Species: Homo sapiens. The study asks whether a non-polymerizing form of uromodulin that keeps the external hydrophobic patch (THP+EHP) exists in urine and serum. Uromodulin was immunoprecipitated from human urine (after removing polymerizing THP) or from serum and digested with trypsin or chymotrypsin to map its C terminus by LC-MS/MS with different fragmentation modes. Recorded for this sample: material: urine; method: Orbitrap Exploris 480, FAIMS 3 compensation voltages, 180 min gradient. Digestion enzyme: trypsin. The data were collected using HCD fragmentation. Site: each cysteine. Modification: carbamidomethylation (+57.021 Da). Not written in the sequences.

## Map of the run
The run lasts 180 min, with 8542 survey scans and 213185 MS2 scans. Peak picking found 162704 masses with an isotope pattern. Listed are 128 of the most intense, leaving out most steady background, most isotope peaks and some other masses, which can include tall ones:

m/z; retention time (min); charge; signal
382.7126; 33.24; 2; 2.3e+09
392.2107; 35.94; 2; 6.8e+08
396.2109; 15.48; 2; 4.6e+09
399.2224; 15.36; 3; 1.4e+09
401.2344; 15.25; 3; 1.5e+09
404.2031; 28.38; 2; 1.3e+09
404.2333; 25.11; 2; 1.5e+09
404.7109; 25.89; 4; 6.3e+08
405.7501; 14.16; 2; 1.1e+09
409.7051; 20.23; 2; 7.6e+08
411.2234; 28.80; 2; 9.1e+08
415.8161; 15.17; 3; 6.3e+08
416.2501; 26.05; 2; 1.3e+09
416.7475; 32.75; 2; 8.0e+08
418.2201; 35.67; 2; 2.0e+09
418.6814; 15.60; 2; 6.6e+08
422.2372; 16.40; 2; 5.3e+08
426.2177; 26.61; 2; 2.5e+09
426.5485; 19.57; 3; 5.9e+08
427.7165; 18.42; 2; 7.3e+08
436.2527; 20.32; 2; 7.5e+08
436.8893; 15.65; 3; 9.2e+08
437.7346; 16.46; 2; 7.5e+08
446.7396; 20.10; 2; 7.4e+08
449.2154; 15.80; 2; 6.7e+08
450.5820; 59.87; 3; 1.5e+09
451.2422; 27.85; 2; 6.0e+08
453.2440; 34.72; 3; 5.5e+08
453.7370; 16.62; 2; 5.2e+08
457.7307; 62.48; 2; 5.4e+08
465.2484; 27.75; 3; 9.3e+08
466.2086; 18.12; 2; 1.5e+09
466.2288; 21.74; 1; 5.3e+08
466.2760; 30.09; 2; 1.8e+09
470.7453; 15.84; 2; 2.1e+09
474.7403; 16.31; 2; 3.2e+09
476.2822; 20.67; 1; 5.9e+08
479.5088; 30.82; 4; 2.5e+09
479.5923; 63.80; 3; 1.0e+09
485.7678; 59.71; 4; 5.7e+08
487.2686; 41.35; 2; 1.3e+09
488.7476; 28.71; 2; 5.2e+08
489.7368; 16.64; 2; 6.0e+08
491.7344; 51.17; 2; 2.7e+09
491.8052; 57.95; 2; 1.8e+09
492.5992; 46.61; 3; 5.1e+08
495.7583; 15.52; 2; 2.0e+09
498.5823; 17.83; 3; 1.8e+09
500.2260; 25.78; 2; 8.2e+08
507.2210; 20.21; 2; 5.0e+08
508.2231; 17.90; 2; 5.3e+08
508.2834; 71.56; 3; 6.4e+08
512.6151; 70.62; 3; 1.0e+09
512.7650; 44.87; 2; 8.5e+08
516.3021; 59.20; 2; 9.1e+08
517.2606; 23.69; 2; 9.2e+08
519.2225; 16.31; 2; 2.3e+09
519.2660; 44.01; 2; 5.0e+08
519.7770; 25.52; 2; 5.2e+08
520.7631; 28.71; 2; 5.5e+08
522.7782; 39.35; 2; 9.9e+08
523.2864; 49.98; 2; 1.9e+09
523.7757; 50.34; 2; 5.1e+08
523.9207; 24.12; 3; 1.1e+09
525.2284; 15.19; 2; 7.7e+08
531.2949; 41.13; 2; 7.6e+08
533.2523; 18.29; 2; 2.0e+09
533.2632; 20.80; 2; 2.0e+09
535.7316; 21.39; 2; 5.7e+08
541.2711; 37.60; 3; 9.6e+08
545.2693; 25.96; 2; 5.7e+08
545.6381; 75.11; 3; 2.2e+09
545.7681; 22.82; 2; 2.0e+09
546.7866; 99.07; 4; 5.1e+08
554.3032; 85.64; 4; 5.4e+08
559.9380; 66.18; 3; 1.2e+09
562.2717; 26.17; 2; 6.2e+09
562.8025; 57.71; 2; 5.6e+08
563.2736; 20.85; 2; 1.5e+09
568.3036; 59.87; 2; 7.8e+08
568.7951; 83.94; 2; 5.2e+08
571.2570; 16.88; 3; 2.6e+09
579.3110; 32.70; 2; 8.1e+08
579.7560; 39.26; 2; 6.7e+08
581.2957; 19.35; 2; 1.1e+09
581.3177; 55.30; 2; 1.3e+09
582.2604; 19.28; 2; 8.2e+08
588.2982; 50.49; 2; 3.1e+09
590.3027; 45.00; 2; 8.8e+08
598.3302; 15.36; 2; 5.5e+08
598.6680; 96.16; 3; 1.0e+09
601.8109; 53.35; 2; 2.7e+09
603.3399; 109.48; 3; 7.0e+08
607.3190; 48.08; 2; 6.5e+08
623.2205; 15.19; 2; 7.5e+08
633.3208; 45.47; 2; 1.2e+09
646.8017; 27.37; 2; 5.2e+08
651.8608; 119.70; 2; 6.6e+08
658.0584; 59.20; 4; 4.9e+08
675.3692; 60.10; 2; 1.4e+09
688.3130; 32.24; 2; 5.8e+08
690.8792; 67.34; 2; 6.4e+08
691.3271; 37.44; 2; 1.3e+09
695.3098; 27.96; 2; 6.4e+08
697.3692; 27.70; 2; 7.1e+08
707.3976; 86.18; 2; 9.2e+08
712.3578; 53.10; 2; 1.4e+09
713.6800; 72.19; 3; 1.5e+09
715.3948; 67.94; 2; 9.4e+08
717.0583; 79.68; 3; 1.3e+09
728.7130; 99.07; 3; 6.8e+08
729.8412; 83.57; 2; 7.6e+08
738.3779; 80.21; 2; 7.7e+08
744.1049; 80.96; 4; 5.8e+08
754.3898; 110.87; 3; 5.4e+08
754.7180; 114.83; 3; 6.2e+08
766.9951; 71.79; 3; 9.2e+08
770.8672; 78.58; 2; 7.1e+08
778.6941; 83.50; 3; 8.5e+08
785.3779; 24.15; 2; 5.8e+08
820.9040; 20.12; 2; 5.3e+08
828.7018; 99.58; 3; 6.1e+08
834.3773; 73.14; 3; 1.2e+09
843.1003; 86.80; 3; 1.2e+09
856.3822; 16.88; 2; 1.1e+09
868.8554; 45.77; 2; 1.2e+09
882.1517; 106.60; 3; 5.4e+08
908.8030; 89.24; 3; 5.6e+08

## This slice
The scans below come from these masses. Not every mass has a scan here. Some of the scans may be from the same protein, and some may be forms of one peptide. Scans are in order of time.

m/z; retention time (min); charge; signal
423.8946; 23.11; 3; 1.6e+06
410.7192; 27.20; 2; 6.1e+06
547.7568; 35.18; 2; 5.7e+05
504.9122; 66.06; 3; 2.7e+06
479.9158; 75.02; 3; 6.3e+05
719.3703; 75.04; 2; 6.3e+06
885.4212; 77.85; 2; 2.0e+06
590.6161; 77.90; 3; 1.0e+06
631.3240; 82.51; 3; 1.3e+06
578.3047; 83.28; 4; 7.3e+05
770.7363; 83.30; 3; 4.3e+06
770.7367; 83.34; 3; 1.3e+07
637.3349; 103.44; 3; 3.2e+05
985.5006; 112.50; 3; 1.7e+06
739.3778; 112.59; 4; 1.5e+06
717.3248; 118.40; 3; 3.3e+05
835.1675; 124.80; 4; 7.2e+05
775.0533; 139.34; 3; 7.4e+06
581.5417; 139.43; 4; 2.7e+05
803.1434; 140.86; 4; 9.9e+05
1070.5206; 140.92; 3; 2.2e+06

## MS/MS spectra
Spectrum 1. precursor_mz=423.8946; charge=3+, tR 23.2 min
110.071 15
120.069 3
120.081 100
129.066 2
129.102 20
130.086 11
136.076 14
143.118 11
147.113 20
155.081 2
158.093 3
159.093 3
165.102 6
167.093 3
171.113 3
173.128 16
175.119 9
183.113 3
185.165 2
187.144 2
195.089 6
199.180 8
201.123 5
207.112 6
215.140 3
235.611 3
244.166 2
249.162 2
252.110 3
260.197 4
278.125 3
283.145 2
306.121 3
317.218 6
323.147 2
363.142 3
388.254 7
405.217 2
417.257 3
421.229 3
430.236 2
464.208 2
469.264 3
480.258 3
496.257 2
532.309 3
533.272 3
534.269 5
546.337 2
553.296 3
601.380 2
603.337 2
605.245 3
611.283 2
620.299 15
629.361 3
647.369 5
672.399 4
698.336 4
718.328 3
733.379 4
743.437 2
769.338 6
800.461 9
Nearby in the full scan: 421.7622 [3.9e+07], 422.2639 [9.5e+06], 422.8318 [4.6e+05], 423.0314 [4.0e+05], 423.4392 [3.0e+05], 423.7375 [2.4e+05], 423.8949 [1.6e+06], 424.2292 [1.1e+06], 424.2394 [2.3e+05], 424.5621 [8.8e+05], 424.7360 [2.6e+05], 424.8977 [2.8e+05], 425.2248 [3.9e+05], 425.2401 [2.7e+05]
Ions assigned:
110.071 → imm(H)
120.081 → imm(F)
129.066 → internal GA
129.102 → y1-H2O
130.086 → y1-NH3
143.118 → internal GL-CO
147.113 → y1
167.093 → internal GH-CO
171.113 → internal GL
195.089 → internal GH
235.611 → b4 2+
252.110 → internal GHG
260.197 → y2
317.218 → y3
323.147 → internal QGH
388.254 → y4
469.264 → y10 2+
553.296 → y12-NH3 2+
672.399 → y7
743.437 → y8
769.338 → b8
800.461 → y9
Plausible peptides:
* FQGHGAGNLAGLK - 0.99

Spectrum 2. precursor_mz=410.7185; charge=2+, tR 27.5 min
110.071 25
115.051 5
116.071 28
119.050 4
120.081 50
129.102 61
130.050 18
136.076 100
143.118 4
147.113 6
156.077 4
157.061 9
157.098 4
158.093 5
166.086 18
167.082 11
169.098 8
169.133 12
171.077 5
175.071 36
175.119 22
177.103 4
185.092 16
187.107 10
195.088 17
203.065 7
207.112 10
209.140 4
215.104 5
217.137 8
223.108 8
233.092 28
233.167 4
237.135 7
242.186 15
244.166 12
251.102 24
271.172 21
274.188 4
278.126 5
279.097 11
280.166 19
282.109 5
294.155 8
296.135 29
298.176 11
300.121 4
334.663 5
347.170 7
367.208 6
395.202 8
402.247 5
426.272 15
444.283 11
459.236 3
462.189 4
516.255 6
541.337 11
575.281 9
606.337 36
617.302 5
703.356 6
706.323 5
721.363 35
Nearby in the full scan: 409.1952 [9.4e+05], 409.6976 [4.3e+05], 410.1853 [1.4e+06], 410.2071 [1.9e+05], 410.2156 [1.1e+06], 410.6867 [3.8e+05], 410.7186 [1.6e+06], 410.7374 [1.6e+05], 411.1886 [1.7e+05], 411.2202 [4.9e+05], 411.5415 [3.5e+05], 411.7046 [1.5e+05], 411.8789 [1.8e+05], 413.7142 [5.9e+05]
Ions assigned:
120.081 → imm(F)
158.093 → y1-NH3
175.119 → y1
187.107 → a2
215.104 → b2
274.188 → y2
402.247 → y3
606.337 → y5
703.356 → y6-H2O
721.363 → y6
Plausible peptides:
* VDGFQVR - 0.98

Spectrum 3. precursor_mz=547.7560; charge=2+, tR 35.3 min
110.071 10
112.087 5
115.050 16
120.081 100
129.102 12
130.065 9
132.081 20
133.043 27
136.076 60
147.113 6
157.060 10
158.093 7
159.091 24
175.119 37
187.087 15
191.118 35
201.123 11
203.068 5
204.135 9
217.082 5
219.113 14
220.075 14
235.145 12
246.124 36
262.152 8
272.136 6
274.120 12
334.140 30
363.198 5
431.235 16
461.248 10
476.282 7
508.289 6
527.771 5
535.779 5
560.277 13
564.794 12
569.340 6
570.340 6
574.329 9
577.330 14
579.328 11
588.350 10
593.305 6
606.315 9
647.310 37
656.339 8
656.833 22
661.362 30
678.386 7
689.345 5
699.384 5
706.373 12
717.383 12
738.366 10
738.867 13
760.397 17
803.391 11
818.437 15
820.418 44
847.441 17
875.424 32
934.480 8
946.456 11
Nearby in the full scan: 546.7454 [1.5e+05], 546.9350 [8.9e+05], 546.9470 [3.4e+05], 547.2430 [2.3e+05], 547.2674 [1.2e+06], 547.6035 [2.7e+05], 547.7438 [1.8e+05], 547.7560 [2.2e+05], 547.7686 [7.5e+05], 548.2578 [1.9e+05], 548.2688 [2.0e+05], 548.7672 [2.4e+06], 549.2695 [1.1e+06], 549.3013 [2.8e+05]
Ions assigned:
112.087 → imm(R-NH3)
133.043 → a1
158.093 → y1-NH3
159.091 → imm(W)
175.119 → y1
220.075 → a2
461.248 → y4
574.329 → y5
661.362 → y6
847.441 → y7
934.480 → y8
Plausible peptides:
* CSWSLSQAR - 0.95

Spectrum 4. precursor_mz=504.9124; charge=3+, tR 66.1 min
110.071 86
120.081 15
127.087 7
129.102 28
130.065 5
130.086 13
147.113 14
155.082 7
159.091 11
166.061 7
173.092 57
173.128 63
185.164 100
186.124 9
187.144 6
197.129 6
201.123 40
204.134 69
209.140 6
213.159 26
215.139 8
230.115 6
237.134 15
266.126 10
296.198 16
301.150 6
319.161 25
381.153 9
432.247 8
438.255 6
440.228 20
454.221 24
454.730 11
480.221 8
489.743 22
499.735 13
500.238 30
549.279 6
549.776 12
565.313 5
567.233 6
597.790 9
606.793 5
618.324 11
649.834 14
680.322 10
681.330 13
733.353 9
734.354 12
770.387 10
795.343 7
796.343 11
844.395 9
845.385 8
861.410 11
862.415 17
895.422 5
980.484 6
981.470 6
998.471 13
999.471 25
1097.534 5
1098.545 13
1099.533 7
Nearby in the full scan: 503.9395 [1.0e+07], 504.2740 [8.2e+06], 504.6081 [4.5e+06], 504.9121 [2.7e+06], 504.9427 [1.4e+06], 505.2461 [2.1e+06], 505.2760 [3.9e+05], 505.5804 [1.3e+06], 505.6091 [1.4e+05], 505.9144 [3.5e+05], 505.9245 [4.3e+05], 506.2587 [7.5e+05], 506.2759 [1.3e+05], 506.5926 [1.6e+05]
Ions assigned:
110.071 → imm(H)
120.081 → imm(F)
155.082 → y2-H2O
173.092 → y2
173.128 → a2
201.123 → b2
230.115 → y3
296.198 → b3-H2O
301.150 → y4
454.221 → b8 2+
489.743 → b9 2+
597.790 → b11-H2O 2+
606.793 → b11 2+
770.387 → b7
Plausible peptides:
* SLLHGDFHAFSAGPG - 0.99

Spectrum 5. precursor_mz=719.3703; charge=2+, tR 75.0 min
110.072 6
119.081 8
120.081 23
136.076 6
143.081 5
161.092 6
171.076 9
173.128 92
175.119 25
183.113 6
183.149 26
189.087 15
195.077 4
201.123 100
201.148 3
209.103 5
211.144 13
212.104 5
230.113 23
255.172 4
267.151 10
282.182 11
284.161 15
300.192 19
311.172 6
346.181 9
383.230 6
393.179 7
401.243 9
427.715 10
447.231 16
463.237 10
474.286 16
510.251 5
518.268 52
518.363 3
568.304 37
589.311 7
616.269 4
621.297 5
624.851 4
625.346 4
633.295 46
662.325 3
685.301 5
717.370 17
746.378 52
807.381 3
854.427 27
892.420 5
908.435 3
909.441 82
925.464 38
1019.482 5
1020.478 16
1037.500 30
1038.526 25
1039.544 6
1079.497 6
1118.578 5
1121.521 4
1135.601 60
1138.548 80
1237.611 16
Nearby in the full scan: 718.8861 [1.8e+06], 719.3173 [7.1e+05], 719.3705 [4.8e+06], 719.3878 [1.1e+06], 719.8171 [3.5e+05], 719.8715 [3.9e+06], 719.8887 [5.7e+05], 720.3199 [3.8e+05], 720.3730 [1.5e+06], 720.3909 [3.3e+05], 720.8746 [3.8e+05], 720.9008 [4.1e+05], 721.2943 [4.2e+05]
Ions assigned:
136.076 → imm(Y)
173.128 → a2
175.119 → y1
183.113 → b2-H2O
201.123 → b2
212.104 → internal TQ-H2O
230.113 → internal TQ
282.182 → b3-H2O
300.192 → b3
346.181 → y3
383.230 → b4-H2O
393.179 → internal TQY
401.243 → b4
447.231 → y4
510.251 → y9-H2O 2+
518.268 → y5
616.269 → y6-NH3
633.295 → y6
746.378 → y7
892.420 → y8-NH3
909.441 → y8
1019.482 → y9-H2O
1020.478 → y9-NH3
1037.500 → y9
1121.521 → y10-NH3
1138.548 → y10
1237.611 → y11
Plausible peptides:
* SLVTQYLN[Deamidated]ATGNR - 0.99

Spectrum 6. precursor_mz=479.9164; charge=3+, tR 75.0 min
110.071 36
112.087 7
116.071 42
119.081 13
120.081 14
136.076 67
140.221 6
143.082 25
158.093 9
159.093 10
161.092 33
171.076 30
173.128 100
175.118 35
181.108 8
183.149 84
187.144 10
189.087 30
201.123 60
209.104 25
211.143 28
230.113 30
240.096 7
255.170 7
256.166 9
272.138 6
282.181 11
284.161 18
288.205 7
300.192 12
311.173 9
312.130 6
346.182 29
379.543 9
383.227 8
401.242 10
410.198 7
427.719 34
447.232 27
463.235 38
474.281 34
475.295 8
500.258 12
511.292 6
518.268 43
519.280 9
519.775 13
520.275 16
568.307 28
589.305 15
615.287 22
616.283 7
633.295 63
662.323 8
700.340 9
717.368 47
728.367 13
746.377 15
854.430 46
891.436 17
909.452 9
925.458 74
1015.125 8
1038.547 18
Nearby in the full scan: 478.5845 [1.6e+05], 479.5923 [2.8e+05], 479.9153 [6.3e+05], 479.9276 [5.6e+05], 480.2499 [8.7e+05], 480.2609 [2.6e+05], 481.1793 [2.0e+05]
The same neutral mass as scan 5, in a different charge state and at about the same time. Shared peaks include that scan's b4, y1, y3, y4, y5, y6, y7 and y8.
Ions assigned:
112.087 → imm(R-NH3)
136.076 → imm(Y)
158.093 → y1-NH3
173.128 → a2
175.118 → y1
201.123 → b2
230.113 → internal ATG
272.138 → y2-NH3
282.181 → b3-H2O
300.192 → b3
346.182 → y3
383.227 → b4-H2O
401.242 → b4
447.232 → y4
500.258 → y5-H2O
511.292 → b5-H2O
518.268 → y5
615.287 → y6-H2O
633.295 → y6
728.367 → y7-H2O
746.377 → y7
891.436 → y8-H2O
909.452 → y8
Plausible peptides:
* SLVTQYLN[Deamidated]ATGNR - 0.99

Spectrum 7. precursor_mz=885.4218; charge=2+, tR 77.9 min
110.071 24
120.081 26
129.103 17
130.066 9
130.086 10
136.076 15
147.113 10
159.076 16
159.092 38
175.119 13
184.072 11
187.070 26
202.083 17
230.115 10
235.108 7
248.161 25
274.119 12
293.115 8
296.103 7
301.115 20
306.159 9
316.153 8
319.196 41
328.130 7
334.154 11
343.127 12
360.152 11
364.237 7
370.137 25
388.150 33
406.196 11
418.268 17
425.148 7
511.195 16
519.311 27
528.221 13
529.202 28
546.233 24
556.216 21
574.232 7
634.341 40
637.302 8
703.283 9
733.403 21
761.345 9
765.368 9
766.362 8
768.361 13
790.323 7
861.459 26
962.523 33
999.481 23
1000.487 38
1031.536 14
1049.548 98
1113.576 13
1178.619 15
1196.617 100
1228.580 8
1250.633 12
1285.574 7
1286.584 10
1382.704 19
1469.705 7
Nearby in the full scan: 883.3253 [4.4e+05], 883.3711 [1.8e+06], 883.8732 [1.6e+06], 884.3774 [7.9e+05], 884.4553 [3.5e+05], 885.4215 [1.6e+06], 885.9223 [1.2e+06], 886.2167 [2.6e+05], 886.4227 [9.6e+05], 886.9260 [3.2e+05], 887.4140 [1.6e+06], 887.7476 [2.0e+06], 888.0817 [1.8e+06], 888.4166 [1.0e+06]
Ions assigned:
120.081 → imm(F)
129.103 → y1-H2O
130.086 → y1-NH3
147.113 → y1
159.076 → a2
159.092 → imm(W)
184.072 → internal NS-H2O
187.070 → b2
202.083 → internal NS
230.115 → internal TQ
235.108 → internal FS
248.161 → y2
274.119 → internal SW
301.115 → b3
306.159 → internal WF-CO
316.153 → internal VDT
319.196 → y3
334.154 → internal WF
360.152 → a4
370.137 → b4-H2O
388.150 → b4
418.268 → y4
519.311 → y5
546.233 → a5
556.216 → b5-H2O
574.232 → b5
634.341 → y6
703.283 → b6-H2O
733.403 → y7
790.323 → b7-H2O
861.459 → y8
962.523 → y9
1031.536 → y10-H2O
1049.548 → y10
1178.619 → y11-H2O
1196.617 → y11
1382.704 → y12
1469.705 → y13
Plausible peptides:
* GENSWFSTQVDTVATK - 0.99

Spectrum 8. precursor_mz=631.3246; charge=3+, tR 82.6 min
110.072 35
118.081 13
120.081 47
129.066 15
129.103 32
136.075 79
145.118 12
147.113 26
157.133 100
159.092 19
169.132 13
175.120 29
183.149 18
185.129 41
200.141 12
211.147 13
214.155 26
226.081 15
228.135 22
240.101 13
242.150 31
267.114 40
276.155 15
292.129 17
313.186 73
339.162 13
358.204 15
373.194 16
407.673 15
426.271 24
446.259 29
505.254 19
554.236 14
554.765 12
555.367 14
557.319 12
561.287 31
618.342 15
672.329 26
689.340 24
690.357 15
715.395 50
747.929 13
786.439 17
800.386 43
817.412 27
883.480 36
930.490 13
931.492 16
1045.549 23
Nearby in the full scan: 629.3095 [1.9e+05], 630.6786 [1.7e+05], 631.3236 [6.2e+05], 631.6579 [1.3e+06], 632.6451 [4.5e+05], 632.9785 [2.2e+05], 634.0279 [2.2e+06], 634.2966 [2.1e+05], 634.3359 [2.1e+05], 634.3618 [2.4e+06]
Ions assigned:
129.103 → y1-H2O
136.075 → imm(Y)
147.113 → y1
157.133 → a2
185.129 → b2
200.141 → internal NL-CO
214.155 → internal IQ-CO
228.135 → internal NL
242.150 → internal IQ
276.155 → y2
292.129 → internal YQ
313.186 → b3
426.271 → b4
446.259 → y4
561.287 → y5
689.340 → y6
800.386 → y7-NH3
817.412 → y7
930.490 → y8
931.492 → y8 isotope
Plausible peptides:
* AIQIMYQNLQQDGLEK - 0.99

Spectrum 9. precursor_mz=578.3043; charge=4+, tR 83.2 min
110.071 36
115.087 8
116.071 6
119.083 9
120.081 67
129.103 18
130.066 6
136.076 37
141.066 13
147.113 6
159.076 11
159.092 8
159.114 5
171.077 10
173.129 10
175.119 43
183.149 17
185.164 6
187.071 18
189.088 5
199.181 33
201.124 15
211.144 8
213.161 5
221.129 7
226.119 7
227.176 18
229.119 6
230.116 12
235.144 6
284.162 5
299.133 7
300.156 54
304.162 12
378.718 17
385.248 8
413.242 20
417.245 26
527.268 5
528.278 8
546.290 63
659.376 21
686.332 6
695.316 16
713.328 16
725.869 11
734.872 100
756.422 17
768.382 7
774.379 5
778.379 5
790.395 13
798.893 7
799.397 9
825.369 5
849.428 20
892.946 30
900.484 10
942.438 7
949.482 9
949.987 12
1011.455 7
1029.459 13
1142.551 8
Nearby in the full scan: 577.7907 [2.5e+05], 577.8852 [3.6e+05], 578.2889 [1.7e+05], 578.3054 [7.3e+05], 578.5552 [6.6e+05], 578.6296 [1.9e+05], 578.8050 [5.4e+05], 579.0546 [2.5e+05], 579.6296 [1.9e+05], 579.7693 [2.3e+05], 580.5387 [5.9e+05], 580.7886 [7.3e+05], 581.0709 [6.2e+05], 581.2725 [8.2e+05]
Ions assigned:
159.076 → a2
171.077 → internal ST-H2O
173.129 → internal LS-CO
175.119 → y1
183.149 → internal PL-CO
187.071 → b2
189.088 → internal ST
199.181 → internal LL-CO
201.124 → internal LS
211.144 → internal PL
226.119 → internal QP
227.176 → internal LL
229.119 → internal DL
230.116 → internal TQ
300.156 → b3
304.162 → y2
378.718 → y6 2+
385.248 → a4
413.242 → b4
417.245 → y3
528.278 → y4-H2O
546.290 → y4
659.376 → y5
725.869 → b14-NH3 2+
734.872 → y13 2+
756.422 → y6
790.395 → y14-NH3 2+
798.893 → y14 2+
799.397 → y14 2+ isotope
849.428 → y15 2+
892.946 → y16 2+
900.484 → y8
949.482 → y17 2+
949.987 → y17 2+ isotope
Plausible peptides:
* ADLLLSTQPGREEGSPLELER - 0.99

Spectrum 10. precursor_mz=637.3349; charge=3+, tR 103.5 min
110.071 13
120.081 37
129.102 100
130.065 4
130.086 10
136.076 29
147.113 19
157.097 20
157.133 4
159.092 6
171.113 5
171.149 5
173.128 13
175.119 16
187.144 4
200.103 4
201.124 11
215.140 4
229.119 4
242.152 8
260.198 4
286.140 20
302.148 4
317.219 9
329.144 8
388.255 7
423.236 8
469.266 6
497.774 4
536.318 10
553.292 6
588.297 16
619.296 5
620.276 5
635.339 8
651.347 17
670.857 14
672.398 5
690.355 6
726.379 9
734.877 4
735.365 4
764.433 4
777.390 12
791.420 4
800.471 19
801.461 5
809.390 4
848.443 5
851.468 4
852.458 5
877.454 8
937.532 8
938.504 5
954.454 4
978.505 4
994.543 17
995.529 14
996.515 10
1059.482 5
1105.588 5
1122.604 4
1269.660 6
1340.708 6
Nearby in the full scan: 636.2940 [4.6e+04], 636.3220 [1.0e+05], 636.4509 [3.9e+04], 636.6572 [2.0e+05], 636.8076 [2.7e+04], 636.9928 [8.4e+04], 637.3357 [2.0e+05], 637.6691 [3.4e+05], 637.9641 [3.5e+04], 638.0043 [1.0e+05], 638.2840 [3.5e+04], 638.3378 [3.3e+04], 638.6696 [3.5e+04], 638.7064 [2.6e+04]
Relative to scan 1, this peptide measures about 640.32 Da heavier. Recurring here: that scan's y1, y2, y3, y4, y7, y9 and y10 2+.
Ions assigned:
110.071 → imm(H)
120.081 → imm(F)
129.102 → a1
130.086 → y1-NH3
147.113 → y1
157.097 → b1
171.113 → internal GL
200.103 → internal QA
201.124 → internal DL-CO
229.119 → internal DL
242.152 → internal LQ
260.198 → y2
286.140 → internal GDL
317.219 → y3
329.144 → b3
388.255 → y4
469.266 → y10 2+
497.774 → y11 2+
553.292 → y12-NH3 2+
635.339 → y13 2+
670.857 → y14 2+
672.398 → y7
726.379 → y15-NH3 2+
734.877 → y15 2+
791.420 → y16 2+
800.471 → y9
877.454 → y18 2+
937.532 → y10
994.543 → y11
1105.588 → y12-NH3
1122.604 → y12
1269.660 → y13
1340.708 → y14
Plausible peptides:
* [Carbamyl]-IGDLQAFQGHGAGNLAGLK - 0.80

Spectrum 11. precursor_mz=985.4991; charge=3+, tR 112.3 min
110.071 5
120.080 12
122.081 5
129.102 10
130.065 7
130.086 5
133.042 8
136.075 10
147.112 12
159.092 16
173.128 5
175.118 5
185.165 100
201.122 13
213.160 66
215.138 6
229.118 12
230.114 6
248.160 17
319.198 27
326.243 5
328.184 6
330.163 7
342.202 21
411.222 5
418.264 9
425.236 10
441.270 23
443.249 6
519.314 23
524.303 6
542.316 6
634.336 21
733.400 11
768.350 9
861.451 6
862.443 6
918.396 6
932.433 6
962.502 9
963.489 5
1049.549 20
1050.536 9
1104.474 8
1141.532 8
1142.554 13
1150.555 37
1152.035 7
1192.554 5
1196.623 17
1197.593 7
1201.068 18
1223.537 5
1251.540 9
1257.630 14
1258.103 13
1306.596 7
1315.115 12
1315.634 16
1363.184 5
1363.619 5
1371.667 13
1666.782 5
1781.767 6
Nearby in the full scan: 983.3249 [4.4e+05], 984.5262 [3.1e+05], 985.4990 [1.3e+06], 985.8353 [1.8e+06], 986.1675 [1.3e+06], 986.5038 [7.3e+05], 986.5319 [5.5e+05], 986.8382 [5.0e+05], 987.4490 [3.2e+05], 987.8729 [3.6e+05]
Relative to scan 7, the neutral mass is about 1184.65 Da heavier. Recurring here: that scan's y4, y5, y6, y7, y8, y9, y10 and y11.
Ions assigned:
120.080 → imm(F)
129.102 → y1-H2O
130.086 → y1-NH3
136.075 → imm(Y)
147.112 → y1
159.092 → imm(W)
185.165 → a2
201.122 → y4-NH3 2+
213.160 → b2
215.138 → internal LT
229.118 → internal LD
230.114 → internal TQ
248.160 → y2
319.198 → y3
326.243 → b3
330.163 → internal DLT
342.202 → internal ILD
418.264 → y4
441.270 → b4
443.249 → internal LDLT
519.314 → y5
634.336 → y6
733.400 → y7
861.451 → y8
962.502 → y9
963.489 → y17 2+
1049.549 → y10
1141.532 → y20-H2O 2+
1150.555 → y20 2+
1192.554 → y21-NH3 2+
1196.623 → y11
1201.068 → y21 2+
1257.630 → y22 2+
1306.596 → y23-NH3 2+
1315.115 → y23 2+
1363.184 → y24-NH3 2+
1371.667 → y24 2+
Plausible peptides:
* VILDLTPNYRGENSWFSTQVDTVATK - 0.99

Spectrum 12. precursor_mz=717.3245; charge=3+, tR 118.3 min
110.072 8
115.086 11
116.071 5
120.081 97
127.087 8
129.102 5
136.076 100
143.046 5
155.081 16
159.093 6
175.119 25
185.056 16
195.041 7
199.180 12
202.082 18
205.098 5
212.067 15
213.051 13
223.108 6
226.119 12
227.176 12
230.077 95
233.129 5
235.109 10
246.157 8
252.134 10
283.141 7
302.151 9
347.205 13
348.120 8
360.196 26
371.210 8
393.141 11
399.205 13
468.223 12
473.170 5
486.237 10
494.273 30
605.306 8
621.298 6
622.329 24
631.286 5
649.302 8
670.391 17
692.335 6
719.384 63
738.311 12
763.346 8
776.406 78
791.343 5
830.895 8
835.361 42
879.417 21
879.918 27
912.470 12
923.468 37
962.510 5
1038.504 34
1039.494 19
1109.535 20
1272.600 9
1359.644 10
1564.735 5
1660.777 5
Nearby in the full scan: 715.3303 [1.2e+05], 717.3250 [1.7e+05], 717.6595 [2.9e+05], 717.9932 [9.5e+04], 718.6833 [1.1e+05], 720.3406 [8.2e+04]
Ions assigned:
120.081 → imm(F)
127.087 → internal PG-CO
136.076 → imm(Y)
155.081 → internal PG
175.119 → y1
202.082 → a2
205.098 → internal GF
212.067 → b2-H2O
213.051 → b2-NH3
226.119 → internal PQ
230.077 → b2
235.109 → internal FS
246.157 → y2
252.134 → internal PPG
283.141 → internal GPQ
302.151 → internal PGF
347.205 → y3
360.196 → y6 2+
393.141 → b3
399.205 → internal PPGF
473.170 → b4-NH3
486.237 → internal PPGFS
494.273 → y4
605.306 → y5-NH3
622.329 → y5
649.302 → internal PPGFSY
719.384 → y6
763.346 → a7
776.406 → y7
791.343 → b7
830.895 → y15 2+
879.417 → y16 2+
879.918 → y16 2+ isotope
923.468 → y8
1038.504 → y9
1109.535 → y10
1272.600 → y11
1359.644 → y12
1660.777 → y15
Plausible peptides:
* DNYPPGFSYADFGPQFTAR - 0.99

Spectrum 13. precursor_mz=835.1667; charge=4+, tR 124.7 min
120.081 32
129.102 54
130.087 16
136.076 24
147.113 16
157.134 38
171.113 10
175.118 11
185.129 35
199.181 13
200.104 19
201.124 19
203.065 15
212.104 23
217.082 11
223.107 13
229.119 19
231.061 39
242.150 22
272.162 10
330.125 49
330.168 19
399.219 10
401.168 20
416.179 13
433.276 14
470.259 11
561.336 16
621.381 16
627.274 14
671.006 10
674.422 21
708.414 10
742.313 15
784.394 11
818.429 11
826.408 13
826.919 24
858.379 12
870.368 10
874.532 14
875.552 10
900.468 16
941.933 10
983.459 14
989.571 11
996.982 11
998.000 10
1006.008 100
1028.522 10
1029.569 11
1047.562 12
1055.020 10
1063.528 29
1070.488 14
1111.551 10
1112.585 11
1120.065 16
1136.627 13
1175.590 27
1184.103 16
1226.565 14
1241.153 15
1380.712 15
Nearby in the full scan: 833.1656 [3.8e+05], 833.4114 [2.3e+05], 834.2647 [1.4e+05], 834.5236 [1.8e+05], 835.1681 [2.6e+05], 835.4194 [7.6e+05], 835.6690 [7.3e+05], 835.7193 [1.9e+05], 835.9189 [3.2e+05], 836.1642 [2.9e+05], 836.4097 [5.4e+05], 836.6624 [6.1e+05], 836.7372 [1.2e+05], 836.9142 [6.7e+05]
Ions assigned:
120.081 → imm(F)
129.102 → y1-H2O
130.087 → y1-NH3
147.113 → y1
171.113 → internal VA
200.104 → internal AQ
201.124 → internal SL
203.065 → a2
212.104 → internal PN
217.082 → internal TD
229.119 → internal DL
231.061 → b2
242.150 → internal LQ
272.162 → y5-H2O 2+
330.125 → b3
330.168 → internal TDL
401.168 → b4
416.179 → internal AQTD
433.276 → y4
470.259 → internal DLLQ
561.336 → y5
671.006 → y18 3+
674.422 → y6
818.429 → y15-NH3 2+
826.919 → y15 2+
858.379 → b8
874.532 → y8
900.468 → y16 2+
989.571 → y9
1006.008 → y18 2+
1055.020 → y19-NH3 2+
1063.528 → y19 2+
1111.551 → y20-NH3 2+
1120.065 → y20 2+
1136.627 → y10
1175.590 → y21-NH3 2+
1184.103 → y21 2+
1380.712 → y12
Plausible peptides:
* DDVAQTDLLQIDPNFGSKEDFDSLLQSAKK - 0.99

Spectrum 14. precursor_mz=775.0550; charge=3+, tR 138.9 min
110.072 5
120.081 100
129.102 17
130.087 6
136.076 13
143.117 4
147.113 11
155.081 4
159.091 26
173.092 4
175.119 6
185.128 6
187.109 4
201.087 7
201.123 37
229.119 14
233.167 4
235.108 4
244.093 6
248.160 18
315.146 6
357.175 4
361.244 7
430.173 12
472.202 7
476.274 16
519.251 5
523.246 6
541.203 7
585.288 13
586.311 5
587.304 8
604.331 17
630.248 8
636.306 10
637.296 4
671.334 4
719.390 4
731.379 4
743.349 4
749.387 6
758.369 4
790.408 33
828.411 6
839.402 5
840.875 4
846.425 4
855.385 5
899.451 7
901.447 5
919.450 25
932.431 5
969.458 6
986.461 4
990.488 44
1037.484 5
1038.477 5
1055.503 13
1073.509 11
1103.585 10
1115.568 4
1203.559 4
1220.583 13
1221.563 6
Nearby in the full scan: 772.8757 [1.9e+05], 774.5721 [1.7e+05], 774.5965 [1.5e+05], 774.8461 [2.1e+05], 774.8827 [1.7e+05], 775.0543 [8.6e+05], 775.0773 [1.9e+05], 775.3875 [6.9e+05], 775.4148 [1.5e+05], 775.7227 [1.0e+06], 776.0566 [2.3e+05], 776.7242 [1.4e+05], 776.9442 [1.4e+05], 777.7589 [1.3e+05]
Ions assigned:
120.081 → imm(F)
129.102 → y1-H2O
130.087 → y1-NH3
147.113 → y1
159.091 → imm(W)
173.092 → internal AE-CO
185.128 → internal LA
201.087 → internal AE
201.123 → a2
229.119 → b2
235.108 → internal SF
244.093 → internal EN
248.160 → y2
315.146 → internal WQ
357.175 → internal IEN
361.244 → y3
430.173 → internal WQN[Deamidated]
472.202 → b4
476.274 → y4
585.288 → b5
586.311 → y5-H2O
587.304 → y5-NH3
604.331 → y5
758.369 → b14-H2O 2+
790.408 → y6
828.411 → b7
899.451 → b8
901.447 → y7-H2O
919.450 → y7
969.458 → b9-NH3
990.488 → y8
1055.503 → b10-H2O
1073.509 → b10
1103.585 → y9
1203.559 → b11-NH3
1220.583 → b11
Plausible peptides:
* DIENLKDASSFLAEWQN[Deamidated]ITK - 0.98

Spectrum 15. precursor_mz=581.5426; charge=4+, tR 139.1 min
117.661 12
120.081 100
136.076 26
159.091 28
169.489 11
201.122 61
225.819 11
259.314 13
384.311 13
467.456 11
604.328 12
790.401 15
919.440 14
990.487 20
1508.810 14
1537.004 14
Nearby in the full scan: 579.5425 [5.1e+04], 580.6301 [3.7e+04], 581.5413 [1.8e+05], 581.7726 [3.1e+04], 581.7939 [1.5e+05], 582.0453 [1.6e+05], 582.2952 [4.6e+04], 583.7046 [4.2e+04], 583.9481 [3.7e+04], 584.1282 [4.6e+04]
Ions assigned:
120.081 → imm(F)
159.091 → imm(W)
201.122 → a2
604.328 → y5
790.401 → y6
919.440 → y7
990.487 → y8
Plausible peptides:
* DIENLKDASSFLAEWQN[Deamidated]ITK - 0.45
* DIENLKDASSFLAEWQ[Deamidated]NITK - 0.15
The fragments leave the site open.

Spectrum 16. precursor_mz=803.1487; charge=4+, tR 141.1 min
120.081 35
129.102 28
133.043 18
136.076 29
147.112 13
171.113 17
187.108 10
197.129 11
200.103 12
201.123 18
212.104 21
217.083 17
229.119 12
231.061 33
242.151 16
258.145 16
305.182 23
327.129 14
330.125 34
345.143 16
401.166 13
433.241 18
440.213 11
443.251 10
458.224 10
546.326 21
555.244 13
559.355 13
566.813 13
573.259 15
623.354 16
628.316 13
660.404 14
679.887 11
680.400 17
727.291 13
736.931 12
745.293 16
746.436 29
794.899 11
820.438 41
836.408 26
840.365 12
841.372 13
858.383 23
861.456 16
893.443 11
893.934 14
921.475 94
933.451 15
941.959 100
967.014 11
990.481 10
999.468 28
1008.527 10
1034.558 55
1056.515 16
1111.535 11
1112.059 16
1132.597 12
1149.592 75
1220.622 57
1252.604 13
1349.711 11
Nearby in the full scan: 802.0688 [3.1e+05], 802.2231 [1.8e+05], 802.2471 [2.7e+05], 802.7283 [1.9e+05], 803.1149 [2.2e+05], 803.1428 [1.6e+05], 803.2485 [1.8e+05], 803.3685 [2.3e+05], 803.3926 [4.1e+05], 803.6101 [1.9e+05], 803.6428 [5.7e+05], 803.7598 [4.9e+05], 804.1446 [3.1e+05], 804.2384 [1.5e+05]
Relative to scan 13, this peptide measures about 128.07 Da lighter. The peaks in common include that scan's b2, b3, b4, b8 and y1. Shifted by that mass, divided by the ion's charge: scan 13's y18 2+ to 941.959 (y17 2+ here), y18 3+ to 628.316 (y17 3+ here).
Ions assigned:
120.081 → imm(F)
129.102 → y1-H2O
147.112 → y1
171.113 → internal VA
200.103 → internal AQ
201.123 → y2-NH3
212.104 → internal PN
217.083 → internal TD
229.119 → internal DL
231.061 → b2
242.151 → internal LQ
258.145 → internal KE
305.182 → y3
327.129 → internal DPN
330.125 → b3
401.166 → b4
433.241 → y4
440.213 → internal IDPN
443.251 → internal TDLL
458.224 → internal QTDL
546.326 → y5
628.316 → y17 3+
727.291 → b7-H2O
745.293 → b7
746.436 → y7
836.408 → y15 2+
840.365 → b8-H2O
841.372 → b8-NH3
858.383 → b8
861.456 → y8
893.443 → y16 2+
933.451 → y17-NH3 2+
941.959 → y17 2+
990.481 → y18-H2O 2+
999.468 → y18 2+
1008.527 → y9
1111.535 → y20-NH3 2+
1252.604 → y11
Plausible peptides:
* DDVAQTDLLQIDPNFGSKEDFDSLLQSAK - 0.90

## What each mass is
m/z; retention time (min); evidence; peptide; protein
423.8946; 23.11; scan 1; FQGHGAGNLAGLK; SLC3A2
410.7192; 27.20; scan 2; VDGFQVR; SLC3A2
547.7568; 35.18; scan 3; CSWSLSQAR; SLC3A2
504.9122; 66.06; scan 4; SLLHGDFHAFSAGPG; SLC3A2
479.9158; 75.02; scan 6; SLVTQYLN[Deamidated]ATGNR; SLC3A2
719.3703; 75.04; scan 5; SLVTQYLN[Deamidated]ATGNR; SLC3A2
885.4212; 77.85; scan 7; GENSWFSTQVDTVATK; SLC3A2
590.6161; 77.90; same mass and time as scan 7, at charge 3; GENSWFSTQVDTVATK; SLC3A2
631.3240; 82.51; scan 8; AIQIMYQNLQQDGLEK; CPQ
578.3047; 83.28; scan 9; ADLLLSTQPGREEGSPLELER; SLC3A2
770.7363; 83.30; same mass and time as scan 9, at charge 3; ADLLLSTQPGREEGSPLELER; SLC3A2
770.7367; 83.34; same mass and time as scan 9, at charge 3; ADLLLSTQPGREEGSPLELER; SLC3A2
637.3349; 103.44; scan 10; [Carbamyl]-IGDLQAFQGHGAGNLAGLK (uncertain); SLC3A2, if the peptide is right
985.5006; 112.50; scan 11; VILDLTPNYRGENSWFSTQVDTVATK; SLC3A2
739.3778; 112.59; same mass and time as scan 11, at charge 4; VILDLTPNYRGENSWFSTQVDTVATK; SLC3A2
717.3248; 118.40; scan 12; DNYPPGFSYADFGPQFTAR; FUCA1
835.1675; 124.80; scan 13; DDVAQTDLLQIDPNFGSKEDFDSLLQSAKK; SLC3A2
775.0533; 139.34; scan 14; DIENLKDASSFLAEWQN[Deamidated]ITK; SLC3A2
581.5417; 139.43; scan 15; DIENLKDASSFLAEWQN[Deamidated]ITK (only a guess); SLC3A2, if the peptide is right
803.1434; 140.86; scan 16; DDVAQTDLLQIDPNFGSKEDFDSLLQSAK; SLC3A2
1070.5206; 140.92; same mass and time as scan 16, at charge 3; DDVAQTDLLQIDPNFGSKEDFDSLLQSAK; SLC3A2

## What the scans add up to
- Scans 1, 2, 3, 4, 5, 6, 7, 9, 11, 13, 14 and 16: 11 peptides of Amino acid transporter heavy chain SLC3A2 (SLC3A2, P08195). These scans cover residues 233-245, 270-299, 304-329, 342-368, 417-429, 431-439, 535-549 and 593-613 of its 630 residues. Scans 10 and 15 may belong here too.